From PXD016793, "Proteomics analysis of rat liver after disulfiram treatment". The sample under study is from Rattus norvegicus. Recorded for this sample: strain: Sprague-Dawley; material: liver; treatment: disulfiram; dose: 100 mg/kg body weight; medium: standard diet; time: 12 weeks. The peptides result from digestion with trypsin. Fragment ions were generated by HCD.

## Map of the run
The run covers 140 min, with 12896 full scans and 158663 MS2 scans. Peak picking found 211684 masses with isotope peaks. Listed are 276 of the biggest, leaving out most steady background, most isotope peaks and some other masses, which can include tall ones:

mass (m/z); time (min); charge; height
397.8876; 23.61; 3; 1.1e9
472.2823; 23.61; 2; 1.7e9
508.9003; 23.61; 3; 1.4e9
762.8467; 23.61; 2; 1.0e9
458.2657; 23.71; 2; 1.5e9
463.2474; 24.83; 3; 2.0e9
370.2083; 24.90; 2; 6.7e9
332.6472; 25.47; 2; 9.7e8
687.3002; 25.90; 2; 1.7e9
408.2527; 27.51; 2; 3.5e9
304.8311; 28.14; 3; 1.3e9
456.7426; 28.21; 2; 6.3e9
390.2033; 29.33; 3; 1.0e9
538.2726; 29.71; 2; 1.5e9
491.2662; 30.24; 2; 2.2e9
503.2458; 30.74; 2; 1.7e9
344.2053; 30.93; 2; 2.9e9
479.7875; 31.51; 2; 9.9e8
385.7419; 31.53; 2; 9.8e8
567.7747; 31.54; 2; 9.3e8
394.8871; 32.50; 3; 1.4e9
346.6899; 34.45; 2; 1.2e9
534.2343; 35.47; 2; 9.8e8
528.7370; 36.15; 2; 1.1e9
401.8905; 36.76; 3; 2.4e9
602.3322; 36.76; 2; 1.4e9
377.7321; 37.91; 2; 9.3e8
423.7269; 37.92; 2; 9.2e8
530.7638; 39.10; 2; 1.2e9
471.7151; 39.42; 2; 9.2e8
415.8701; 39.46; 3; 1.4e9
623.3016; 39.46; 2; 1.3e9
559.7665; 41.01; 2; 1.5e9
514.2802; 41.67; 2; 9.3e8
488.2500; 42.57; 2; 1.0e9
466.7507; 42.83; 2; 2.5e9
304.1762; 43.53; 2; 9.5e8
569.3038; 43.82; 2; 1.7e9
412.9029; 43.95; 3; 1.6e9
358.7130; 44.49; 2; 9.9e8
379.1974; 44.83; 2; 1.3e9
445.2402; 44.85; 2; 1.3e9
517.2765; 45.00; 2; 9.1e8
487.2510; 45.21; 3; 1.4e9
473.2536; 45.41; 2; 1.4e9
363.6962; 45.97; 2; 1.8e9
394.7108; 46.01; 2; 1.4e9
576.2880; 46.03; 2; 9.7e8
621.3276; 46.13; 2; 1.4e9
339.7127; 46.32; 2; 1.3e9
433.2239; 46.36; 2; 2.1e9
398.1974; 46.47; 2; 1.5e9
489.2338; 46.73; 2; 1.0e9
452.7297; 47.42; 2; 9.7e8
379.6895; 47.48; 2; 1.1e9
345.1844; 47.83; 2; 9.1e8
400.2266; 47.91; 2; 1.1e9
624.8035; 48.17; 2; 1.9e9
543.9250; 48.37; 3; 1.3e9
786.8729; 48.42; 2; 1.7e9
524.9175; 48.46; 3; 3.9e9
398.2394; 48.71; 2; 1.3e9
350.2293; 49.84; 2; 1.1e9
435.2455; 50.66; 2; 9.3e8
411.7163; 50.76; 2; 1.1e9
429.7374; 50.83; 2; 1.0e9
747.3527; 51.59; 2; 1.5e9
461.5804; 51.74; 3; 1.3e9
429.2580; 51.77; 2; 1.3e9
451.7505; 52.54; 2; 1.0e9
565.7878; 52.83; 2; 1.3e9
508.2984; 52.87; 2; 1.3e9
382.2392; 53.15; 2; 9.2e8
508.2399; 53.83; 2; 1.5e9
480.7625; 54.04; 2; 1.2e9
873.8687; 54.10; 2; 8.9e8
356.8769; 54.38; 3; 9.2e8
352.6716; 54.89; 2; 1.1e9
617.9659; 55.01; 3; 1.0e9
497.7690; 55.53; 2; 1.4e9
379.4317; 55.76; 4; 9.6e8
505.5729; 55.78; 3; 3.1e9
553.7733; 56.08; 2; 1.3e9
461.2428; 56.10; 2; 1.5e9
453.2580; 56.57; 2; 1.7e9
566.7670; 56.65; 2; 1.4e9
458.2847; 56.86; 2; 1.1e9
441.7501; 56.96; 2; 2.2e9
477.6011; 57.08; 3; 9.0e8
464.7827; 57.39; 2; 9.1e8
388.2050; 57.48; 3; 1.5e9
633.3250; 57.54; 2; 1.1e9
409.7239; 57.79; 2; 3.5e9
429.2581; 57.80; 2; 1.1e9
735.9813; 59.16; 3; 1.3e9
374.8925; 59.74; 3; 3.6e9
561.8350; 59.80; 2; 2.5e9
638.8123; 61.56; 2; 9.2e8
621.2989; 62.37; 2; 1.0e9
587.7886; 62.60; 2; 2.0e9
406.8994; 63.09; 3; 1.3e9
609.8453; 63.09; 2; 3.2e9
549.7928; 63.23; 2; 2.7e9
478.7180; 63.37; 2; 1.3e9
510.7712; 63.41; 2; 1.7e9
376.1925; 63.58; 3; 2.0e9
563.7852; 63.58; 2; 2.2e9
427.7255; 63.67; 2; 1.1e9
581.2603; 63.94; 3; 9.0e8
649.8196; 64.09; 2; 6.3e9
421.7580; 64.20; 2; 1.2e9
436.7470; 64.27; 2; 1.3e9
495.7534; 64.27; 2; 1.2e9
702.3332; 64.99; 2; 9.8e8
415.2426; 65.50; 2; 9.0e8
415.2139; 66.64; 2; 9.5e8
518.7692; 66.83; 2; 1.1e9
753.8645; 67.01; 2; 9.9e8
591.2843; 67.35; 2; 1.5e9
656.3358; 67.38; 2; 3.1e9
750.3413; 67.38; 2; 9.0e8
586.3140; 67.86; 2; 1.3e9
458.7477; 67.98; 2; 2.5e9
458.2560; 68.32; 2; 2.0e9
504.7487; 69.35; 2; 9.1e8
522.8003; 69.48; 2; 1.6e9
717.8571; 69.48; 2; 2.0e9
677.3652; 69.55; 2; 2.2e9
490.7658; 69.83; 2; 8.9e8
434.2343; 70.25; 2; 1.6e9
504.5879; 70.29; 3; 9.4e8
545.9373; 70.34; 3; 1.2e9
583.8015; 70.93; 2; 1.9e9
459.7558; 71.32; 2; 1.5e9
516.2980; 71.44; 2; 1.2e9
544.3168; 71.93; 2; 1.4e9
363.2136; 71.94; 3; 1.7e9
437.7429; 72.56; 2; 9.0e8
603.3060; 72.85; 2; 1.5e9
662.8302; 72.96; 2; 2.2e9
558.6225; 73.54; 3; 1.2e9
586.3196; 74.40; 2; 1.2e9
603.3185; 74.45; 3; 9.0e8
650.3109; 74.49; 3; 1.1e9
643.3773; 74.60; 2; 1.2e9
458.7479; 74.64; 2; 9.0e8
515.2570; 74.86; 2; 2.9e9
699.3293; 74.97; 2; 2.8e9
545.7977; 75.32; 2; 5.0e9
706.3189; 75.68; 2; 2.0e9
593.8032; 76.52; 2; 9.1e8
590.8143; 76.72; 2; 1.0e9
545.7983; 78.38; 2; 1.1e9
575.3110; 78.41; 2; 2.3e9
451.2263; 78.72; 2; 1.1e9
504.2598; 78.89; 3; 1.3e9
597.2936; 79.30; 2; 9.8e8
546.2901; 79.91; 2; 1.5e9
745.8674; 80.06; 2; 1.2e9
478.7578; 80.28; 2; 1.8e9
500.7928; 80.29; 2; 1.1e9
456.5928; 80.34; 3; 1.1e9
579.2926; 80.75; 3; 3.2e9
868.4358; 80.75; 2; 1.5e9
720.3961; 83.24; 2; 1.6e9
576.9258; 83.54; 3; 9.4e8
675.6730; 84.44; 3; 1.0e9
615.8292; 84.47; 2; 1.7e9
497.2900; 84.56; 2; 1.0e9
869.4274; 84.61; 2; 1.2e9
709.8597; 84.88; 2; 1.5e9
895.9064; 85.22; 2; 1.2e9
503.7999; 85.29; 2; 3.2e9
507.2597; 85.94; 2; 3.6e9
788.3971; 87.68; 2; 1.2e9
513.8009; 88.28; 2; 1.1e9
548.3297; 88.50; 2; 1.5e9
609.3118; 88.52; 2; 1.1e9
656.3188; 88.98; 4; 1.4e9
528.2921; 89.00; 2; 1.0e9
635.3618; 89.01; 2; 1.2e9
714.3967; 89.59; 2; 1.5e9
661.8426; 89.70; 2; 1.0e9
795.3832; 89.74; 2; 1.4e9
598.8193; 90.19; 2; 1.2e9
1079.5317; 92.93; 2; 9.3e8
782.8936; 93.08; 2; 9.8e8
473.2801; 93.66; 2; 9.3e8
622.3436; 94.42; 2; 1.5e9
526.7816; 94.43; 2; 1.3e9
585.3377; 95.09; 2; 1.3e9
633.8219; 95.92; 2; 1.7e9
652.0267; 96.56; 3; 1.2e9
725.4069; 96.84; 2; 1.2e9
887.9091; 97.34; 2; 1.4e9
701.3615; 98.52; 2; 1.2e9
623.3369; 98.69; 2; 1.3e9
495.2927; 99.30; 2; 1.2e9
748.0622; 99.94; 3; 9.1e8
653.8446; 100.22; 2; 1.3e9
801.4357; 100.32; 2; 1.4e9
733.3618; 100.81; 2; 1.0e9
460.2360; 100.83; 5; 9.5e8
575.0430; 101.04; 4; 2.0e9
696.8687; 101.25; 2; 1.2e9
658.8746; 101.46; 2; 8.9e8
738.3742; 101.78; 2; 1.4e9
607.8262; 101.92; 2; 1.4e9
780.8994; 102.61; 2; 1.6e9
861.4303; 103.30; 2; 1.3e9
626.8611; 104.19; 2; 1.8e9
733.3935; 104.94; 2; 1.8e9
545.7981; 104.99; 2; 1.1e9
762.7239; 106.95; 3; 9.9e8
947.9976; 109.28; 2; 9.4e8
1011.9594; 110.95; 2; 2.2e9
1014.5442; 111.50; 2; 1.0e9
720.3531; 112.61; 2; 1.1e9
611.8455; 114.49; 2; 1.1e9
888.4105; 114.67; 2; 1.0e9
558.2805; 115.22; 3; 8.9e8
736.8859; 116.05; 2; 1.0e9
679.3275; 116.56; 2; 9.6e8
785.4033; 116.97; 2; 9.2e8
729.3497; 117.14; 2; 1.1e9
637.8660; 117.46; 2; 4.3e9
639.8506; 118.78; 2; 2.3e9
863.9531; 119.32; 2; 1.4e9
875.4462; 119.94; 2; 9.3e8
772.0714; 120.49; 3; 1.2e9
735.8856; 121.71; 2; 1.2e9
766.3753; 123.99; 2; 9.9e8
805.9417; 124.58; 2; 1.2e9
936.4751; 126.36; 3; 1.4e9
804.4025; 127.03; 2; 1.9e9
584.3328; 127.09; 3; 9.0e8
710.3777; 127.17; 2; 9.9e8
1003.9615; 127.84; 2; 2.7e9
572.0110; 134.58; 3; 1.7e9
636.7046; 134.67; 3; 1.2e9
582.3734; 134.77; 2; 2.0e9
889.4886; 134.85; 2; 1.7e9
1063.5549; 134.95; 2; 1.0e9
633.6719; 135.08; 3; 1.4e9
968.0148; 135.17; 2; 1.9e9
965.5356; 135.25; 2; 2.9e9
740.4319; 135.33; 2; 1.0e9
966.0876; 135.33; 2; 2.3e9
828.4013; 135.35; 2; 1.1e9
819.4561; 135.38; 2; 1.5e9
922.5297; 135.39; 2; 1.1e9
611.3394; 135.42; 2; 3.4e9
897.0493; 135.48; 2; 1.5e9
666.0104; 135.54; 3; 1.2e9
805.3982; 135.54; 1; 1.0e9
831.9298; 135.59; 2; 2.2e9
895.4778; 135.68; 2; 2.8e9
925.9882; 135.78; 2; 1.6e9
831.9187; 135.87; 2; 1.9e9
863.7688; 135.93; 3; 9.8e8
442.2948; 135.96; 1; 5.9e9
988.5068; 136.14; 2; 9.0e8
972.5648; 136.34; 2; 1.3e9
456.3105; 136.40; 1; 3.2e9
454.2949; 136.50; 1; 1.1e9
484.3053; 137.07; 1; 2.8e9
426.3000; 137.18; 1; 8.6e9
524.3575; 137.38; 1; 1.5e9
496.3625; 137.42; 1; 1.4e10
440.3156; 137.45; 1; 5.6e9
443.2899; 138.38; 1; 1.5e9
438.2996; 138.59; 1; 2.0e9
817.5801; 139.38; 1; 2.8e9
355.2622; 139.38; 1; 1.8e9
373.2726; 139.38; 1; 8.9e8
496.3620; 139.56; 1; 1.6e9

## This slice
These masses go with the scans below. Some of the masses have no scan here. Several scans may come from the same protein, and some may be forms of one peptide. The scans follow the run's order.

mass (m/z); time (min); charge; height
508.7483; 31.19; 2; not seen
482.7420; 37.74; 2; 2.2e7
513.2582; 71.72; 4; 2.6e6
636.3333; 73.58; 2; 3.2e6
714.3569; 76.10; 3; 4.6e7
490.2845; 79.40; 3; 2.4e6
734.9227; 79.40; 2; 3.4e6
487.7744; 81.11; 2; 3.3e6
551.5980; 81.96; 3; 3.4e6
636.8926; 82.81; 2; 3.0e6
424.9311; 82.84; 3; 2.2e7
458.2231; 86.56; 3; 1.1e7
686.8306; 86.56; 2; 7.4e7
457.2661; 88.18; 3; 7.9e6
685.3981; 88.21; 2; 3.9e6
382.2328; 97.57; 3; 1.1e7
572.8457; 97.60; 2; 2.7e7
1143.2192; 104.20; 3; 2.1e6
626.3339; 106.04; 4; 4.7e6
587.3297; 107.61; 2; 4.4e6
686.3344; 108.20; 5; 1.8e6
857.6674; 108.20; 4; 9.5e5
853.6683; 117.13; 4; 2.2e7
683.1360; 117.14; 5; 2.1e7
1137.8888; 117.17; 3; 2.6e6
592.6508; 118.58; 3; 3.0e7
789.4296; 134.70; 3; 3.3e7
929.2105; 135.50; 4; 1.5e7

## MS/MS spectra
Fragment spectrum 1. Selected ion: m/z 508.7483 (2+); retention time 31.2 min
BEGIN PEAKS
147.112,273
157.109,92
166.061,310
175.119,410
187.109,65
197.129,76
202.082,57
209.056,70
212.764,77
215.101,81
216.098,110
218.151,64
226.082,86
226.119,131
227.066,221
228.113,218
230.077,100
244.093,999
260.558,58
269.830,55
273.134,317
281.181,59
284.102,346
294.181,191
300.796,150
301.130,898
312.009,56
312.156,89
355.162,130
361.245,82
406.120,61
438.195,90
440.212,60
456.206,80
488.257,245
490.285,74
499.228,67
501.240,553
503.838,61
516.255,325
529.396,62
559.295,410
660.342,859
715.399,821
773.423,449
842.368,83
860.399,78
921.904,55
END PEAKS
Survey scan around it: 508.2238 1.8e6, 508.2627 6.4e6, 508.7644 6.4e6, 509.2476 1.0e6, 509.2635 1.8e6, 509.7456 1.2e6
Marked peaks:
157.109	y1-H2O
175.119	y1
499.228	b4-NH3
501.240	y4
516.255	b4
Best match: RPFDPNDR, 0.70; or none of these, 0.30
Protein: Serine/arginine-rich splicing factor 7 (Srsf7, A6H9R6), if the peptide is right

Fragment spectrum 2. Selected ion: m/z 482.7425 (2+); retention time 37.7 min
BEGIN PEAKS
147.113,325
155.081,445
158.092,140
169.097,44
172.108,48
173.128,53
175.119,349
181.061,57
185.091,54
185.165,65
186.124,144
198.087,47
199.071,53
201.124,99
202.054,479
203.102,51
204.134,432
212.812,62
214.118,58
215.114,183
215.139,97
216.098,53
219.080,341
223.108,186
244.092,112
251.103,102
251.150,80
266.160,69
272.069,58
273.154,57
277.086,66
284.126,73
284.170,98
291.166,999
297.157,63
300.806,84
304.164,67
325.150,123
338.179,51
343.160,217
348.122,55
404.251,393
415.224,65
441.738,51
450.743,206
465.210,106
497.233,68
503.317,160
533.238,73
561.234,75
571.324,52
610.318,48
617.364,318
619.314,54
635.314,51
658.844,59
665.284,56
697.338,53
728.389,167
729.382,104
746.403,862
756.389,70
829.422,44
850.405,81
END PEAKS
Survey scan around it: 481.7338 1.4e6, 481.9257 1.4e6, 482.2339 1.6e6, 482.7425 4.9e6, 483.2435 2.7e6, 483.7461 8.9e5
Marked peaks:
147.113	y1
155.081	b2-CH4SO
173.128	LS-CO internal
186.124	y2-H2O
201.124	LS internal
204.134	y2
214.118	NV internal
216.098	EN-CO internal
219.080	b2
244.092	EN internal
273.154	y3-H2O
277.086	M[Oxidation]E internal
284.126	b3-CH4SO
291.166	y3
325.150	ENV-H2O internal
343.160	ENV internal
348.122	b3
404.251	y4
450.743	prec-CH4SO(2+)
497.233	b5-CH4SO
503.317	y5
533.238	a5
561.234	b5
610.318	b6-CH4SO
617.364	y6
728.389	y7-H2O
729.382	y7-NH3
746.403	y7
Best match: AM[Oxidation]ENVLSGK, 0.99
Protein: NADH dehydrogenase [ubiquinone] 1 alpha subcomplex subunit 2 (Ndufa2, D3ZS58)

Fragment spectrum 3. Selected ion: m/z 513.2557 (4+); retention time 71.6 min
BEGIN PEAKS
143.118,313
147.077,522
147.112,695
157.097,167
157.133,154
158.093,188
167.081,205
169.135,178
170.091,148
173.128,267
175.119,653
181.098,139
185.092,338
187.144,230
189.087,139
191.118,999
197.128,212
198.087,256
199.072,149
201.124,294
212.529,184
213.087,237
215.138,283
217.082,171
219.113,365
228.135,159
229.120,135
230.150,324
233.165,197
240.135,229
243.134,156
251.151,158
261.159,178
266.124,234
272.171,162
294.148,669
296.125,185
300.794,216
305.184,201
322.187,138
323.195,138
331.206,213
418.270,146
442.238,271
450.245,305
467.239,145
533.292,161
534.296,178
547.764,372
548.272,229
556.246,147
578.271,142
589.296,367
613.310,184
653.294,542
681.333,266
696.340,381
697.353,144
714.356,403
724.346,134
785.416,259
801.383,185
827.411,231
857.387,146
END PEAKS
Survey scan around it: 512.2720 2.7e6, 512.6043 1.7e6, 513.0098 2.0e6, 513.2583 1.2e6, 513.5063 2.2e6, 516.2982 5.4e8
Marked peaks:
147.112	y1
157.133	a2
230.150	y2-CH4SO
294.148	y2
322.187	b3
450.245	b4
547.764	y9(2+)
556.246	y4
589.296	y5-CH4SO
613.310	b5
653.294	y5
696.340	b6-H2O
714.356	b6
Best match: ALHQYTLEPSEKPFDM[Oxidation]K, 0.99
Protein: Coatomer subunit gamma-2 (Copg2, D4ABY2)

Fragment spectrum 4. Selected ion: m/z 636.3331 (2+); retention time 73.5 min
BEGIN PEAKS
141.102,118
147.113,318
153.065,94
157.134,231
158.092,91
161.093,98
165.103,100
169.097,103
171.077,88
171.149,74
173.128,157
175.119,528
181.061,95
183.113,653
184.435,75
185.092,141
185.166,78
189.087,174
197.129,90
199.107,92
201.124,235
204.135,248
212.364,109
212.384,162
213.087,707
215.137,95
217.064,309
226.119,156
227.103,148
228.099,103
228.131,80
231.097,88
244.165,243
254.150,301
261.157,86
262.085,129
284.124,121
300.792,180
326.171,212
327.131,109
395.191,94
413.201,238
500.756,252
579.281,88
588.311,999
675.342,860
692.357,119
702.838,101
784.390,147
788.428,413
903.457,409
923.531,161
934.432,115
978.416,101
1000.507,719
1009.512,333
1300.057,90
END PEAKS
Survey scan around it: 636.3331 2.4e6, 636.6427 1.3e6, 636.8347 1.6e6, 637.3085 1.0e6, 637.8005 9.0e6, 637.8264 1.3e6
Marked peaks:
141.102	AP-CO internal
158.092	y1-NH3
169.097	AP internal
173.128	a2
175.119	y1
183.113	b2-H2O
185.092	SP internal
199.107	PT internal
201.124	b2
213.087	PD internal
244.165	a3
254.150	b3-H2O
284.124	APD internal
326.171	PDL internal
413.201	PDLS internal
500.756	y10(2+)
588.311	y6
675.342	y7
788.428	y8
903.457	y9
1000.507	y10
Best match: LSAPDLSPTGTGR, 0.99
Protein: Sorbin and SH3 domain containing 2 (Sorbs2, A0ABK0LBD9)

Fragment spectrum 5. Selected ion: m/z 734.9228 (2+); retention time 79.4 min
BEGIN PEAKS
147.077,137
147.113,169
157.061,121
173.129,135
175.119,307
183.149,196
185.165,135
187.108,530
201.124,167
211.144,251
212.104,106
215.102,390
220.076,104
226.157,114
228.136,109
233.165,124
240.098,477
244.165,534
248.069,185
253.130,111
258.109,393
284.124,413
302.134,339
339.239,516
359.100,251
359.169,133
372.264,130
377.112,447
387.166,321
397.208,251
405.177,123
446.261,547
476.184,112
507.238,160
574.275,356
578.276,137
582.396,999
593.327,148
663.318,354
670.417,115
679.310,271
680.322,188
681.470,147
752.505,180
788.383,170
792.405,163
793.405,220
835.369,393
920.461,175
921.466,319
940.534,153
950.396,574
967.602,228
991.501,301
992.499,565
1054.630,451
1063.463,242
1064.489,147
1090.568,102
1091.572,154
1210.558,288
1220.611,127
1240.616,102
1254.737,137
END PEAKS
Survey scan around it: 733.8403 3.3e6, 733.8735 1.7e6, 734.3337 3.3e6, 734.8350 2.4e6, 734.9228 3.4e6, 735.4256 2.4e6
Marked peaks:
147.113	y1
187.108	a2
215.102	b2
226.157	y2-H2O
244.165	y2
284.124	b3-H2O
302.134	b3
339.239	PLK internal
372.264	y3
397.208	b4-H2O
582.396	y5
681.470	y6
752.505	y7
788.383	b8
967.602	y9
1054.630	y10
1254.737	y12
Best match: DVSLSSQAVPLKPK, 0.99
Protein: Signal transducing adaptor family member 2 (Stap2, A0A8I6G264)
Likely interfering peptide: C[Carbamidomethyl]SEVAQLTAGMSGR (2+), giving y1 175.119, b2 248.069, b3 377.112, b4 476.184, y5 507.238, y6 578.276, y8 792.405, y9 920.461, y10 991.501, y11 1090.568

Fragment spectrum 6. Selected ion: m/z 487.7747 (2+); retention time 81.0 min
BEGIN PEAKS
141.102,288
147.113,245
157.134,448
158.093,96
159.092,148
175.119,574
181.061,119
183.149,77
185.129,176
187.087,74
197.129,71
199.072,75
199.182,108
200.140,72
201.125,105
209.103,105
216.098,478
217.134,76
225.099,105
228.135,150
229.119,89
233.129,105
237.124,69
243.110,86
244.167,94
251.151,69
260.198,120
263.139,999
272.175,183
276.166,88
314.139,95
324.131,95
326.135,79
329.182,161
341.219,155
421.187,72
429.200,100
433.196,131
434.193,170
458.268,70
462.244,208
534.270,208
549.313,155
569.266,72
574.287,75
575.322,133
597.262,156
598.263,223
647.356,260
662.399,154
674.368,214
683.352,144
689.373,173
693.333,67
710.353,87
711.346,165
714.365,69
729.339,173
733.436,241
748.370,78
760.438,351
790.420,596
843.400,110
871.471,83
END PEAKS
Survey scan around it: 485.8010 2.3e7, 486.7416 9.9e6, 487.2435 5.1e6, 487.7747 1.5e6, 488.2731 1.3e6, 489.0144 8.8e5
Marked peaks:
157.134	a2
158.093	y1-NH3
159.092	Imm-W
175.119	y1
185.129	b2
276.166	y2
329.182	ITN internal
462.244	y3
689.373	y5
790.420	y6
Best match: AITNIWTR, 0.99
Protein: Signal transducing adaptor family member 2 (Stap2, A0A8I6G264)

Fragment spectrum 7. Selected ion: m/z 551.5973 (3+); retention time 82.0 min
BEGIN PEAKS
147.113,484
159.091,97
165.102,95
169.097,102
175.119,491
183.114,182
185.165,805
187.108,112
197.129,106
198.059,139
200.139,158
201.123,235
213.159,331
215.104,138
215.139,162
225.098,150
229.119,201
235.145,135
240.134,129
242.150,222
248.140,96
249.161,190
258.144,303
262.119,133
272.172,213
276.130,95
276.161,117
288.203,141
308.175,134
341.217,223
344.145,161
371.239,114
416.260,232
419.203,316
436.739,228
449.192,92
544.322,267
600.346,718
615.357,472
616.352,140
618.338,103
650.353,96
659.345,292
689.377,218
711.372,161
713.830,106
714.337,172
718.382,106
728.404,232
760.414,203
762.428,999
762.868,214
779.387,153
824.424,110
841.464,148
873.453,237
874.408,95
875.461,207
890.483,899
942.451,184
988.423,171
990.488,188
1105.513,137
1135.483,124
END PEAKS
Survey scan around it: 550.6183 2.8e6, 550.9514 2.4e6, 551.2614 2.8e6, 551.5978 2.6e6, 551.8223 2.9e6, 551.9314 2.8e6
Marked peaks:
147.113	y1
258.144	y2-H2O
650.353	y5
713.830	y11(2+)
714.337	y11(2+) isotope
779.387	y6
942.451	y7
1105.513	y8
Best match: GAPPSHYYENFLEK via the M+1 peak, 0.90
Protein: Signal transducing adaptor family member 2 (Stap2, A0A8I6G264)

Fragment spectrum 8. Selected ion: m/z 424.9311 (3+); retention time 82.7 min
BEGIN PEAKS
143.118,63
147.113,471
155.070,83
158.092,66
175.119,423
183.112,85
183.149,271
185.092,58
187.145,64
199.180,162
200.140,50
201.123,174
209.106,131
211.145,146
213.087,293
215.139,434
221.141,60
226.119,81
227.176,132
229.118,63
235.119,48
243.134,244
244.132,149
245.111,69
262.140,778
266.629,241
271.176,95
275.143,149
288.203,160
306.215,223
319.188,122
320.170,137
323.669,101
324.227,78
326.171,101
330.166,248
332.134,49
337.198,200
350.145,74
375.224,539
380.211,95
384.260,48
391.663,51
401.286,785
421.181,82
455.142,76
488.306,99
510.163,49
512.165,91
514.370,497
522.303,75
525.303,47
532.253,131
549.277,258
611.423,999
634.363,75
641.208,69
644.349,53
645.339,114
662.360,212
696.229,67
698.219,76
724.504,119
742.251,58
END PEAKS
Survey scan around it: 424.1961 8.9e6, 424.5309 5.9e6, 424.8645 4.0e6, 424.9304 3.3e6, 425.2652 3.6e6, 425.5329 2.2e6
Marked peaks:
158.092	y1-NH3
175.119	y1
183.112	b2-NH3
183.149	LP-CO internal
185.092	PD-CO internal
199.180	IL-CO internal
200.140	b2
201.123	DL-CO internal
211.145	LP internal
213.087	PD internal
227.176	IL internal
229.118	DL internal
235.119	HP internal
266.629	b5-NH3(2+)
271.176	y2-NH3
275.143	b5(2+)
288.203	y2
306.215	y5(2+)
319.188	b3-H2O
320.170	b3-NH3
324.227	LPI internal
326.171	PDL internal
337.198	b3
350.145	HPD internal
380.211	b7(2+)
384.260	y3-NH3
401.286	y3
421.181	AHPD internal
514.370	y4
532.253	b5-NH3
549.277	b5
611.423	y5
634.363	a6
644.349	b6-H2O
645.339	b6-NH3
662.360	b6
724.504	y6
Best match: KAHPDLPILIR, 0.99
Protein: NADH dehydrogenase [ubiquinone] 1 alpha subcomplex subunit 2 (Ndufa2, D3ZS58)

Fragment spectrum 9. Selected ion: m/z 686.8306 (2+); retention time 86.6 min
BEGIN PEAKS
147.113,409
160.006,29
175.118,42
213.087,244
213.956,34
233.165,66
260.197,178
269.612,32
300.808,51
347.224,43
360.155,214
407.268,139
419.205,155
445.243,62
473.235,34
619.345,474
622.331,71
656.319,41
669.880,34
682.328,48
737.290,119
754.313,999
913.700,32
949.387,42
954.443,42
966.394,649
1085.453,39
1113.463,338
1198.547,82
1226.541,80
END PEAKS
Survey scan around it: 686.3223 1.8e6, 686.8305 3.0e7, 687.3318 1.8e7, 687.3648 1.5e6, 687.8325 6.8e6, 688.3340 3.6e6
Marked peaks:
147.113	y1
213.087	DP internal
260.197	y2
360.155	PDF internal
407.268	y3
419.205	b3
473.235	PDFI internal
619.345	y5
737.290	b6-NH3
754.313	b6
966.394	b8
1113.463	b9
1198.547	y10-H2O
1226.541	b10
Best match: RFDYGDPDFIK, 0.99
Protein: Cytochrome P450 2D3 (Cyp2d3, P12938)

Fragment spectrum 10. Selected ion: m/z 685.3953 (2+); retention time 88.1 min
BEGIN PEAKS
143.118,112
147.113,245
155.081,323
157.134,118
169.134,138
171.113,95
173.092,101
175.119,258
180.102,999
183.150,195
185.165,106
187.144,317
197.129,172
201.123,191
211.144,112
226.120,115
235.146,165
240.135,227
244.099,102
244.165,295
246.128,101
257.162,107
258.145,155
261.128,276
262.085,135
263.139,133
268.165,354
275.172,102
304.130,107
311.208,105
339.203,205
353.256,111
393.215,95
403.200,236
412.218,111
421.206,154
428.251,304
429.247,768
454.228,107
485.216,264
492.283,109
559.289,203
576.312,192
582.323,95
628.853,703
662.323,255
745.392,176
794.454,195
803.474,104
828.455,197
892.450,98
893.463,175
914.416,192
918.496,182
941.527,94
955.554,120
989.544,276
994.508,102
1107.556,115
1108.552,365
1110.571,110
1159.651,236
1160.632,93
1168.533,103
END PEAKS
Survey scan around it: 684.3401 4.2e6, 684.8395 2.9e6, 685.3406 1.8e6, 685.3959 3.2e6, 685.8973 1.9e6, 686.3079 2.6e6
Marked peaks:
147.113	y1
183.150	a2
211.144	b2
257.162	y2-H2O
258.145	y2-NH3
268.165	b3
275.172	y2
339.203	b7-H2O(2+)
412.218	y4-NH3
428.251	LADK internal
429.247	y4
454.228	PGLAD internal
559.289	y5-NH3
576.312	y5
582.323	PGLADK internal
628.853	y12(2+)
803.474	y7
918.496	y8
941.527	b9
989.544	y9
1159.651	y11
Best match: IPGLADKVFPGQK, 0.99
Protein: Cytochrome P450 2D3 (Cyp2d3, P12938)

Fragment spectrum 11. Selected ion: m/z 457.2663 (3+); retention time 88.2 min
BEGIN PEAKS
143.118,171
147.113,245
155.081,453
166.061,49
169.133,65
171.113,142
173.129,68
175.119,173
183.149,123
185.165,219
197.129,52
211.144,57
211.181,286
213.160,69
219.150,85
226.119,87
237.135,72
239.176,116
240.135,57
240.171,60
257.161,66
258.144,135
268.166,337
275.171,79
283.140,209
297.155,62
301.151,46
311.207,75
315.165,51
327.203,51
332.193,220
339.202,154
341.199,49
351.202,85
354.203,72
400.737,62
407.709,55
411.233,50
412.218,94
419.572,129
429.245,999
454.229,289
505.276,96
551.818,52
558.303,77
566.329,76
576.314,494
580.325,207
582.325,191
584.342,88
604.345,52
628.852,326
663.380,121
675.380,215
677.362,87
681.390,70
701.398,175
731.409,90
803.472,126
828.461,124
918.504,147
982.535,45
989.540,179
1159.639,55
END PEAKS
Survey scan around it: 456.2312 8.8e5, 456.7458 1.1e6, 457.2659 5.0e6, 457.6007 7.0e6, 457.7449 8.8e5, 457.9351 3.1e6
The same neutral mass as scan 10, at another charge and at about the same time. The peaks in common include scan 10's y2, y4, y5, y7, y8, y9, y11 and y12(2+).
Marked peaks:
143.118	GL-CO internal
147.113	y1
155.081	PG internal
171.113	GL internal
183.149	a2
211.144	b2
240.171	a3
257.161	y2-H2O
258.144	y2-NH3
268.166	b3
275.171	y2
283.140	PGQ internal
315.165	y3-NH3
332.193	y3
339.202	b7-H2O(2+)
411.233	y4-H2O
412.218	y4-NH3
419.572	y12(3+)
429.245	y4
454.229	PGLAD internal
551.818	y10(2+)
576.314	y5
580.325	y11(2+)
582.325	PGLADK internal
628.852	y12(2+)
675.380	y6
803.472	y7
918.504	y8
989.540	y9
1159.639	y11
Best match: IPGLADKVFPGQK, 0.99
Protein: Cytochrome P450 2D3 (Cyp2d3, P12938)

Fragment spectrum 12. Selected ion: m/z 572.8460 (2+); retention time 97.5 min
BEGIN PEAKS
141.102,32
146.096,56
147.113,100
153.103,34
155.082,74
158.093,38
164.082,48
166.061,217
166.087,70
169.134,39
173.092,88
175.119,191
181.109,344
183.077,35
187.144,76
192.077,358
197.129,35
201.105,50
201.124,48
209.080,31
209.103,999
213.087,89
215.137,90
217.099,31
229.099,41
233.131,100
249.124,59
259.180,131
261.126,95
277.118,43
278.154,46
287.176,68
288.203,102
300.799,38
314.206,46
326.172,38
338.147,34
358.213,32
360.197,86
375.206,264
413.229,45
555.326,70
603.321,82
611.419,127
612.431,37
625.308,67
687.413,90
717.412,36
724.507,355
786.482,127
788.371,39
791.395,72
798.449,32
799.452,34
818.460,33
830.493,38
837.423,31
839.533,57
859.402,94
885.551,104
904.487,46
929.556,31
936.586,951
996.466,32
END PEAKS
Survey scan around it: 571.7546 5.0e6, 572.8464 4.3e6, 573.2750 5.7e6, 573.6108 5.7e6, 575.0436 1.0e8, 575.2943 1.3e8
Compared with scan 8, the neutral mass is about 128.09 Da lighter. The peaks in common include scan 8's y1, y2, y5 and y6. Moved by the same mass: scan 8's b3 to 209.103 (b2 here).
Marked peaks:
158.093	y1-NH3
175.119	y1
181.109	a2
209.103	b2
213.087	PD internal
288.203	y2
326.172	PDL internal
611.419	y5
724.507	y6
839.533	y7
936.586	y8
Best match: AHPDLPILIR, 0.99
Protein: NADH dehydrogenase [ubiquinone] 1 alpha subcomplex subunit 2 (Ndufa2, D3ZS58)
Likely interfering peptide: M[Oxidation]LVVLLQGTR (2+), giving b2 261.126, b3 360.197, y6 687.413, y7 786.482, y8 885.551

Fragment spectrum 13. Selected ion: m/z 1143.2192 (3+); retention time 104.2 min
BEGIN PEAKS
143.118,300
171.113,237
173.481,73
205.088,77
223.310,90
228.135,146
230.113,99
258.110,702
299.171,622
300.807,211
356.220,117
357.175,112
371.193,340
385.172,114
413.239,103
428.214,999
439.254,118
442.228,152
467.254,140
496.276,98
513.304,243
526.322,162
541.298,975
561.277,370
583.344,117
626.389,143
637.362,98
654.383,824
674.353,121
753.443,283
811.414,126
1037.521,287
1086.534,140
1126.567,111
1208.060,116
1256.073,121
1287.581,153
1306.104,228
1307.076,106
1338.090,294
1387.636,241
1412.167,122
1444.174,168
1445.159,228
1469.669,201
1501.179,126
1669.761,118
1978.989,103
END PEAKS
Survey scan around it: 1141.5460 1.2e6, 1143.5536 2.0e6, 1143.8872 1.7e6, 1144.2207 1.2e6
Marked peaks:
143.118	a2
171.113	b2
228.135	VQ internal
230.113	QE-CO internal
258.110	QE internal
299.171	b3
356.220	ELL internal
357.175	VQE internal
371.193	QEL internal
428.214	b4
513.304	a5
541.298	b5
561.277	y5
626.389	a6
637.362	b6-NH3
654.383	b6
674.353	y6
753.443	b7
811.414	y7
1086.534	y9
1287.581	y22(2+)
1306.104	y23-CH4SO(2+)
1338.090	y23(2+)
1387.636	y24(2+)
1444.174	y25(2+)
1469.669	b14-H2O
Best match: AVQELLVTC[Carbamidomethyl]GEDTADRPEM[Oxidation]PIFQHIGYGHK, 0.90
Protein: Cytochrome P450 2D3 (Cyp2d3, P12938)

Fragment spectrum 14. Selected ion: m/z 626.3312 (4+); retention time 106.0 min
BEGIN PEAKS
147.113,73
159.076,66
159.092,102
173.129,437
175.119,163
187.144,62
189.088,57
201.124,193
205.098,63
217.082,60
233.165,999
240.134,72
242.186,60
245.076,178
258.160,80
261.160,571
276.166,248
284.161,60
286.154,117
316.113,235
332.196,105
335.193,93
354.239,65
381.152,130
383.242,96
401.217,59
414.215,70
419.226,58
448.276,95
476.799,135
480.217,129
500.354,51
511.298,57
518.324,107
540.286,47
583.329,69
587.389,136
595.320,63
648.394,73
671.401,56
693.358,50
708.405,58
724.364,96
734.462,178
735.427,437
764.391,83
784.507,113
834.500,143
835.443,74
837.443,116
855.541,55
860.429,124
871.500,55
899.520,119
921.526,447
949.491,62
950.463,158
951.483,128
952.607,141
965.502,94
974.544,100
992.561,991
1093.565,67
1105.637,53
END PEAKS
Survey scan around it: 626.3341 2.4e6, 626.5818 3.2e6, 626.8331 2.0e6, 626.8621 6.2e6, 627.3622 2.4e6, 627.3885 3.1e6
Marked peaks:
175.119	y1
242.186	b2
500.354	y4
587.389	y5
734.462	y6
860.429	y15(2+)
871.500	y7
Best match: LKDEALLGSSHDTTYHFSLVLR, 0.90
Protein: Signal transducing adaptor family member 2 (Stap2, A0A8I6G264)
Likely interfering peptide: FLASVSTVLTSK (2+), giving y1 147.113, b2 261.160, b3 332.196, y3 335.193, y4 448.276, y6 648.394, y7 735.427, y8 834.500, y9 921.526, y10 992.561

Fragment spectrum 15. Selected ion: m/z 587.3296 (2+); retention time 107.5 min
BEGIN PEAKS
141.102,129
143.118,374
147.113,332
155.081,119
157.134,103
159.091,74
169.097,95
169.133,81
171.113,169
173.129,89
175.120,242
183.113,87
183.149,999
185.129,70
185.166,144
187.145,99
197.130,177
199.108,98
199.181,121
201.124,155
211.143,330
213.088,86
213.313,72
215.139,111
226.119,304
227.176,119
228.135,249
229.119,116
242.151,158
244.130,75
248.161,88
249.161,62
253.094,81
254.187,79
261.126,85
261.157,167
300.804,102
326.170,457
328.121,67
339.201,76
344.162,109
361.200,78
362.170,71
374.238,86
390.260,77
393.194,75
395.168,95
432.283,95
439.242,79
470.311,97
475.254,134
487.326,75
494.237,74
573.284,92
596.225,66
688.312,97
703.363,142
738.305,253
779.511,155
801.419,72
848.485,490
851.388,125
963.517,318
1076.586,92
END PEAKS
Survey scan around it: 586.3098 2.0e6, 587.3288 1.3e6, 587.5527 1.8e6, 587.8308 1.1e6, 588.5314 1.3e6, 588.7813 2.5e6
Marked peaks:
147.113	y1
183.149	a2
211.143	b2
244.130	y2-NH3
261.157	y2
326.170	b3
344.162	PYT-H2O internal
362.170	PYT internal
374.238	y3
475.254	PYTL internal
487.326	y4
848.485	y7
963.517	y8
1076.586	y9
Best match: PLDPYTLLNK, 0.99
Protein: Cytochrome P450 2D3 (Cyp2d3, P12938)

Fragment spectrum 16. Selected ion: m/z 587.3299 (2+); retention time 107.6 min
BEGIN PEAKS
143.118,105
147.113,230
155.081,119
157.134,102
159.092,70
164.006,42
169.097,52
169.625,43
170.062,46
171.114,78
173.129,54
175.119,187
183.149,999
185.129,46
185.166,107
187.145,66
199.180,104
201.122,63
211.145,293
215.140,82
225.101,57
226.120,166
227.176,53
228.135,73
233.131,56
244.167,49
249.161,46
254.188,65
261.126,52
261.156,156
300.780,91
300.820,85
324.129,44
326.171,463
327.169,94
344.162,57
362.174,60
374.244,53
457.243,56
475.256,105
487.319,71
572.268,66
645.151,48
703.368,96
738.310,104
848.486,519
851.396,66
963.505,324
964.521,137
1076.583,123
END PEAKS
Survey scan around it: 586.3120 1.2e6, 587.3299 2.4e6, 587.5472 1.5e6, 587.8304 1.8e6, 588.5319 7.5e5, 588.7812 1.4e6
Same precursor as scan 15 and at about the same time. Shared peaks include scan 15's b3, y1, y2, y3, y4, y7, y8 and y9.
Marked peaks:
147.113	y1
183.149	a2
187.145	TL-CO internal
199.180	LL-CO internal
211.145	b2
215.140	TL internal
227.176	LL internal
228.135	LN internal
261.156	y2
326.171	b3
374.244	y3
475.256	PYTL internal
487.319	y4
848.486	y7
963.505	y8
1076.583	y9
Best match: PLDPYTLLNK, 0.99
Protein: Cytochrome P450 2D3 (Cyp2d3, P12938)

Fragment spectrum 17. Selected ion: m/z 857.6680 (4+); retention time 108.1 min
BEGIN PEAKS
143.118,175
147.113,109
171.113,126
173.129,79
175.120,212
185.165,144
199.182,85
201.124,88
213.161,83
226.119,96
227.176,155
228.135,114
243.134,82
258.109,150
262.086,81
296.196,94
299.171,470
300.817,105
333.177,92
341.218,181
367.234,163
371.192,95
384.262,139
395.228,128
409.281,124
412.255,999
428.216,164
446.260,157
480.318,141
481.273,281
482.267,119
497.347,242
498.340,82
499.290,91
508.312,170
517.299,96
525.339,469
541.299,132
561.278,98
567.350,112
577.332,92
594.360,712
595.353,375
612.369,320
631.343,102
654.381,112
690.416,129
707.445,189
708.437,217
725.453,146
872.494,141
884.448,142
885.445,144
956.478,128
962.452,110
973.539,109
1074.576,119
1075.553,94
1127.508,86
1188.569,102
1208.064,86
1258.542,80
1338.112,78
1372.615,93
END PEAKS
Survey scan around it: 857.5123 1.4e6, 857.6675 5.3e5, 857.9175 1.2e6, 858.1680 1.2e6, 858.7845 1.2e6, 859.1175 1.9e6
Same neutral mass as scan 13, in a different charge state, but 4 min later. Shared peaks include scan 13's b2, b3, b4, b5, b6, y5 and y23(2+).
Marked peaks:
143.118	a2
147.113	y1
171.113	b2
299.171	b3
428.216	b4
541.299	b5
561.278	y5
654.381	b6
956.478	b25(3+)
962.452	y16-NH3(2+)
1338.112	y23(2+)
Best match: AVQELLVTC[Carbamidomethyl]GEDTADRPEM[Oxidation]PIFQHIGYGHK, 0.90
Protein: Cytochrome P450 2D3 (Cyp2d3, P12938)

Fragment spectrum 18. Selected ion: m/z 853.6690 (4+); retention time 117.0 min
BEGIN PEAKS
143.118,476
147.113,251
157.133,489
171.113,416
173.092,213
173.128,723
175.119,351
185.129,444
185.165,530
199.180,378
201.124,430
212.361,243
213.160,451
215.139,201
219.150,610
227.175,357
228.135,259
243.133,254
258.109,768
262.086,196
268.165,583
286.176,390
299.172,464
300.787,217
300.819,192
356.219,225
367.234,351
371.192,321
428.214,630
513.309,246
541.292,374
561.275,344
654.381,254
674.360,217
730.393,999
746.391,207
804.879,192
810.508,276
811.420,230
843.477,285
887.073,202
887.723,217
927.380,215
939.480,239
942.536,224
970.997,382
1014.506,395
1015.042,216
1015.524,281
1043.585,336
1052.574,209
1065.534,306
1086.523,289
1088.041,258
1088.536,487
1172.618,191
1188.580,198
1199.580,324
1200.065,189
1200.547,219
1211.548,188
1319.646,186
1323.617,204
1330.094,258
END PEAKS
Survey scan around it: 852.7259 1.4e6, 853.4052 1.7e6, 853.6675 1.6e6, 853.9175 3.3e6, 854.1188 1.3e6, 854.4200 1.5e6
Against scan 13, the neutral mass is about 15.99 Da lighter. Recurring here: scan 13's b2, b3, b4, b5, b6, y5, y6 and y7. Moved by the same mass, divided by the ion's charge: scan 13's y23(2+) to 1330.094.
Marked peaks:
143.118	a2
147.113	y1
171.113	b2
299.172	b3
356.219	ELL internal
371.192	QEL internal
428.214	b4
541.292	b5
561.275	y5
654.381	b6
674.360	y6
811.420	y7
887.073	y23(3+)
939.480	y8
1330.094	y23(2+)
Best match: AVQELLVTC[Carbamidomethyl]GEDTADRPEMPIFQHIGYGHK, 0.90
Protein: Cytochrome P450 2D3 (Cyp2d3, P12938)

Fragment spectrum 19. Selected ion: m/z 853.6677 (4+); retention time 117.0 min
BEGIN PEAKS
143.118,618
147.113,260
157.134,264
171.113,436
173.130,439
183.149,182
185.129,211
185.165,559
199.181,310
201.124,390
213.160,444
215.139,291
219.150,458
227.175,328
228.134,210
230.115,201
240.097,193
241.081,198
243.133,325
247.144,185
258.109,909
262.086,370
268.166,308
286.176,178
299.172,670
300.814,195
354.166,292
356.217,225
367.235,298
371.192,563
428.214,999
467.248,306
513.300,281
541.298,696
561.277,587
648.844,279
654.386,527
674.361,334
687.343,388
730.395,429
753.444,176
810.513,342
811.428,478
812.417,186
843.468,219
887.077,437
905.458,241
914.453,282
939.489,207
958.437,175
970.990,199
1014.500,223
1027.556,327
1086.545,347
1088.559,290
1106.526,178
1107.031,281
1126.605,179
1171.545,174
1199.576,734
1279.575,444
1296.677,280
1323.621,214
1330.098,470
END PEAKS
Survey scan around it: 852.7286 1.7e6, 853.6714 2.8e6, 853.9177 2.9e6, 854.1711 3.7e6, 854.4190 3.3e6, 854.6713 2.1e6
The same precursor as scan 18 and at about the same time. The peaks in common include scan 18's b6, y1, y5, y6, y7, y8, y23(2+) and y23(3+).
Marked peaks:
143.118	a2
147.113	y1
171.113	b2
173.130	VT-CO internal
185.165	LV-CO internal
199.181	LL-CO internal
201.124	VT internal
213.160	LV internal
215.139	EL-CO internal
227.175	LL internal
228.134	VQ internal
230.115	QE-CO internal
240.097	QE-H2O internal
243.133	EL internal
258.109	QE internal
262.086	TC[Carbamidomethyl] internal
299.172	b3
356.217	ELL internal
371.192	QEL internal
428.214	b4
513.300	a5
541.298	b5
561.277	y5
648.844	y11(2+)
654.386	b6
674.361	y6
753.444	b7
811.428	y7
887.077	y23(3+)
905.458	y15(2+)
939.489	y8
1086.545	y9
1106.526	y19(2+)
1107.031	b20(2+)
1199.576	y21(2+)
1279.575	y22(2+)
1296.677	y11
1330.098	y23(2+)
Best match: AVQELLVTC[Carbamidomethyl]GEDTADRPEMPIFQHIGYGHK, 0.99
Protein: Cytochrome P450 2D3 (Cyp2d3, P12938)

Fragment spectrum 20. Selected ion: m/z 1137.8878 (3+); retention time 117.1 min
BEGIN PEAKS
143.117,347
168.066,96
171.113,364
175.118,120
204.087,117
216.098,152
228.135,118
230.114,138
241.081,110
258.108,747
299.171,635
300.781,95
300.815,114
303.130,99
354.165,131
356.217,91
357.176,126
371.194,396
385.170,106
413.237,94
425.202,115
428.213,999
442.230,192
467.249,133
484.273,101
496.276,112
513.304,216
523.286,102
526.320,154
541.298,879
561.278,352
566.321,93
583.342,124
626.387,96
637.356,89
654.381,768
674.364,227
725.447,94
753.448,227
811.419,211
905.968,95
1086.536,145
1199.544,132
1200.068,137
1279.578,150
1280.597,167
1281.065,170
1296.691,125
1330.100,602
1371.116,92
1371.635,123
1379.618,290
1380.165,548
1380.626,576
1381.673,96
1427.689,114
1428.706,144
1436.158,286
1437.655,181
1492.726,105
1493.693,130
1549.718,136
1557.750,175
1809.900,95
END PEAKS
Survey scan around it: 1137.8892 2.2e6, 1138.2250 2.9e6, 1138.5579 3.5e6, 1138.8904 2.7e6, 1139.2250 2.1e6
The same neutral mass as scan 19, in a different charge state and at about the same time. The peaks in common include that scan's b7, y5, y6, y7, y9, y11, y22(2+) and y23(2+).
Marked peaks:
143.117	a2
171.113	b2
228.135	VQ internal
230.114	QE-CO internal
258.108	QE internal
299.171	b3
356.217	ELL internal
357.176	VQE internal
371.194	QEL internal
428.213	b4
484.273	QELL internal
513.304	a5
523.286	b5-H2O
541.298	b5
561.278	y5
626.387	a6
637.356	b6-NH3
654.381	b6
674.364	y6
753.448	b7
811.419	y7
1086.536	y9
1279.578	y22(2+)
1296.691	y11
1330.100	y23(2+)
1371.116	y24-NH3(2+)
1379.618	y24(2+)
1436.158	y25(2+)
1492.726	y26(2+)
1809.900	y15
Best match: AVQELLVTC[Carbamidomethyl]GEDTADRPEMPIFQHIGYGHK, 0.90
Protein: Cytochrome P450 2D3 (Cyp2d3, P12938)

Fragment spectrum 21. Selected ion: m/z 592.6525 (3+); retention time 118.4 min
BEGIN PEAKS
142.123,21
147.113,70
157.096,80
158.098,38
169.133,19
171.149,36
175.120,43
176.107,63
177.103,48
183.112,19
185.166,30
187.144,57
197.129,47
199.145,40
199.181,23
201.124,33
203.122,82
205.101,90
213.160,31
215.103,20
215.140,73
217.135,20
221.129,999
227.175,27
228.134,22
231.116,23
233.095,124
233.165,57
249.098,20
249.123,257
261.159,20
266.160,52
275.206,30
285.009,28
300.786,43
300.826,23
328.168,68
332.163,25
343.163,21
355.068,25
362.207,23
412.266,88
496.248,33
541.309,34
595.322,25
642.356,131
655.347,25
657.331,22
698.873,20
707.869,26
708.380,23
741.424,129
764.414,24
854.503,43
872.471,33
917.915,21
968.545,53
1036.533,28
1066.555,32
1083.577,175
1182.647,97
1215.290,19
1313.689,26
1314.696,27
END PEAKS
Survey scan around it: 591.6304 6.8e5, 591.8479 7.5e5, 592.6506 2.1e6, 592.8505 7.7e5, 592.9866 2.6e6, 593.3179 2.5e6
Marked peaks:
147.113	y1
183.112	VT-H2O internal
185.166	LV-CO internal
187.144	LT-CO internal
197.129	LT-H2O internal
201.124	VT internal
205.101	TM-CO internal
213.160	LV internal
215.103	VD internal
215.140	LT internal
221.129	a2
228.134	NL internal
231.116	b2-H2O
233.095	TM internal
233.165	FL-CO internal
249.123	b2
261.159	FL internal
266.160	HK internal
275.206	y2
332.163	TMV internal
343.163	DNL internal
362.207	b3
412.266	y3
496.248	TEHK internal
541.309	y4
642.356	y5
707.869	y12(2+)
741.424	y6
764.414	y13(2+)
854.503	y7
968.545	y8
1066.555	y9-NH3
1083.577	y9
1182.647	y10
1313.689	y11
1314.696	y11 isotope
Best match: TFLTMVDNLVTEHKK, 0.99
Protein: Cytochrome P450 2D3 (Cyp2d3, P12938)

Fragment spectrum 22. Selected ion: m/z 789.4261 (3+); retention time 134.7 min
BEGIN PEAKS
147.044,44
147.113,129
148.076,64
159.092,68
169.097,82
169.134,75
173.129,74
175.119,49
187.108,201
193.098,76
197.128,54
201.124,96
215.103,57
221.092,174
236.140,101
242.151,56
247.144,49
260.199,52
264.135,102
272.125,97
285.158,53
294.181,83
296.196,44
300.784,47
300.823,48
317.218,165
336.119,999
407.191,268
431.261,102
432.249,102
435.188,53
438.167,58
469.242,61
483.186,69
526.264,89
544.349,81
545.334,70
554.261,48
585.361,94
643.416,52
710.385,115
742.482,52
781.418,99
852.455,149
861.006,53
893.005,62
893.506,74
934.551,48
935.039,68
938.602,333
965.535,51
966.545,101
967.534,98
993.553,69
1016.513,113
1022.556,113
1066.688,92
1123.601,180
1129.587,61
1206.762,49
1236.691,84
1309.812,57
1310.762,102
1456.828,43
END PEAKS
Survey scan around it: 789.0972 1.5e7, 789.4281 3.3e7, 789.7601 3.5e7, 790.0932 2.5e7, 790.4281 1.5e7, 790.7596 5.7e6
Marked peaks:
147.113	y1
159.092	Imm-W
169.134	PV-CO internal
173.129	SL-CO internal
187.108	DV-CO internal
193.098	a2
197.128	PV internal
201.124	SL internal
215.103	DV internal
221.092	b2
242.151	LQ internal
247.144	VF internal
260.199	y2
272.125	GDV internal
285.158	ING internal
296.196	PVV internal
317.218	y3
336.119	b3
407.191	a4
431.261	y4
435.188	b4
544.349	y5
643.416	y6
742.482	y7
861.006	y16-CH4SO(2+)
893.005	y16(2+)
893.506	y16(2+) isotope
938.602	y9
966.545	y17(2+)
1016.513	b18-H2O(2+)
1066.688	y10
1309.812	y12
1456.828	y13
Best match: YGDVFSLQM[Oxidation]GWKPVVVINGLK, 0.99
Protein: Cytochrome P450 2D3 (Cyp2d3, P12938)

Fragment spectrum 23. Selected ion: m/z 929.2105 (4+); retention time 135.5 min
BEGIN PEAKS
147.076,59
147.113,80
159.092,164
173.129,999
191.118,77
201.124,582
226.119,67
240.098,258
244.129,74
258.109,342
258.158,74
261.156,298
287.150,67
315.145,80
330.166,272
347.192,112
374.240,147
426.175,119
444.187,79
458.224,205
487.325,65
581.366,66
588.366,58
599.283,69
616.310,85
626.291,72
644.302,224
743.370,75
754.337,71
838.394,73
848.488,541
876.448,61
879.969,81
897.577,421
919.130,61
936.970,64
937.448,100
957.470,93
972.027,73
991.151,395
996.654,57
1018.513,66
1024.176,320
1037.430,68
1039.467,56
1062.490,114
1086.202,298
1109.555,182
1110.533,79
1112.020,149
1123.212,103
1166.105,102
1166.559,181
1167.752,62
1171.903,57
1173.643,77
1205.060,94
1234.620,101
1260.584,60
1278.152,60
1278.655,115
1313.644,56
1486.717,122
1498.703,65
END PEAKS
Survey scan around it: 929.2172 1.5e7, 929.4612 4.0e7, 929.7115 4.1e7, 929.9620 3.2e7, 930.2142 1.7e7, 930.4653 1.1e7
Against scan 16, the neutral mass is about 2540.17 Da heavier. Recurring here: scan 16's y1, y2, y3, y4 and y7.
Marked peaks:
147.113	y1
159.092	Imm-W
173.129	a2
201.124	b2
240.098	EQ-H2O internal
244.129	y2-NH3
258.109	EQ internal
261.156	y2
287.150	QW-CO internal
315.145	QW internal
330.166	b3
374.240	y3
426.175	EQW-H2O internal
444.187	EQW internal
458.224	b4
487.325	y4
588.366	y5
616.310	a5
626.291	b5-H2O
644.302	b5
743.370	b6
848.488	y7
879.969	y16(2+)
919.130	y25(3+)
957.470	y26(3+)
972.027	y18(2+)
991.151	y27(3+)
1024.176	y28(3+)
1086.202	y29(3+)
1109.555	y20(2+)
1166.105	y21(2+)
1171.903	y31(3+)
1173.643	y10
1234.620	y22(2+)
1278.152	y23(2+)
1278.655	y23(2+) isotope
Best match: SLEQWVTDEASHLC[Carbamidomethyl]DALTAEAGRPLDPYTLLNK, 0.99
Protein: Cytochrome P450 2D3 (Cyp2d3, P12938)

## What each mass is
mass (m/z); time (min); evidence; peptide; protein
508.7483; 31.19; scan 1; RPFDPNDR (uncertain); Srsf7, if the peptide is right
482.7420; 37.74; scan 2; AM[Oxidation]ENVLSGK; Ndufa2
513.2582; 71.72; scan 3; ALHQYTLEPSEKPFDM[Oxidation]K; Copg2
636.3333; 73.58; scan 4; LSAPDLSPTGTGR; Sorbs2
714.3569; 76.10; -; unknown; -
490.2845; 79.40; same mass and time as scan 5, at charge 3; DVSLSSQAVPLKPK; Stap2
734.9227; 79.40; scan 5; DVSLSSQAVPLKPK; Stap2
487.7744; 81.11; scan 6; AITNIWTR; Stap2
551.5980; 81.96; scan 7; GAPPSHYYENFLEK via the M+1 peak; Stap2
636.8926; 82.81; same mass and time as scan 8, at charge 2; KAHPDLPILIR; Ndufa2
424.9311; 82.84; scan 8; KAHPDLPILIR; Ndufa2
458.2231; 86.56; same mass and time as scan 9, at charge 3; RFDYGDPDFIK; Cyp2d3
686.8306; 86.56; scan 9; RFDYGDPDFIK; Cyp2d3
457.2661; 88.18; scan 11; IPGLADKVFPGQK; Cyp2d3
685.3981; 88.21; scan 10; IPGLADKVFPGQK; Cyp2d3
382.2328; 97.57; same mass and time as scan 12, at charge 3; AHPDLPILIR; Ndufa2
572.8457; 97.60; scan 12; AHPDLPILIR; Ndufa2
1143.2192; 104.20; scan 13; AVQELLVTC[Carbamidomethyl]GEDTADRPEM[Oxidation]PIFQHIGYGHK; Cyp2d3
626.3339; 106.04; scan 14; LKDEALLGSSHDTTYHFSLVLR; Stap2
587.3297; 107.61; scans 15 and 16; PLDPYTLLNK; Cyp2d3
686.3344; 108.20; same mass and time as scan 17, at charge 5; AVQELLVTC[Carbamidomethyl]GEDTADRPEM[Oxidation]PIFQHIGYGHK; Cyp2d3
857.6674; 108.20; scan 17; AVQELLVTC[Carbamidomethyl]GEDTADRPEM[Oxidation]PIFQHIGYGHK; Cyp2d3
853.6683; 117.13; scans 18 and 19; AVQELLVTC[Carbamidomethyl]GEDTADRPEMPIFQHIGYGHK; Cyp2d3
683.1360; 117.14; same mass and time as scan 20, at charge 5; AVQELLVTC[Carbamidomethyl]GEDTADRPEMPIFQHIGYGHK; Cyp2d3
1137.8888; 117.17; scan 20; AVQELLVTC[Carbamidomethyl]GEDTADRPEMPIFQHIGYGHK; Cyp2d3
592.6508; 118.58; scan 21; TFLTMVDNLVTEHKK; Cyp2d3
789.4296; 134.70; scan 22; YGDVFSLQM[Oxidation]GWKPVVVINGLK; Cyp2d3
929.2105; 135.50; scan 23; SLEQWVTDEASHLC[Carbamidomethyl]DALTAEAGRPLDPYTLLNK; Cyp2d3

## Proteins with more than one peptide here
- Scans 2, 8 and 12: 3 peptides of NADH dehydrogenase [ubiquinone] 1 alpha subcomplex subunit 2 (Ndufa2, D3ZS58). These scans cover residues 45-55 and 89-97 of its 98 residues.
- Scans 5, 6, 7 and 14: 4 peptides of Signal transducing adaptor family member 2 (Stap2, A0A8I6G264). These scans cover residues 17-30, 73-94, 336-349 and 371-378 of its 413 residues.
- Scans 9, 10, 11, 13, 15, 16, 17, 18, 19, 20, 21, 22 and 23: 7 peptides of Cytochrome P450 2D3 (Cyp2d3, P12938). These scans cover residues 68-118, 151-183, 197-207 and 236-263 of its 500 residues.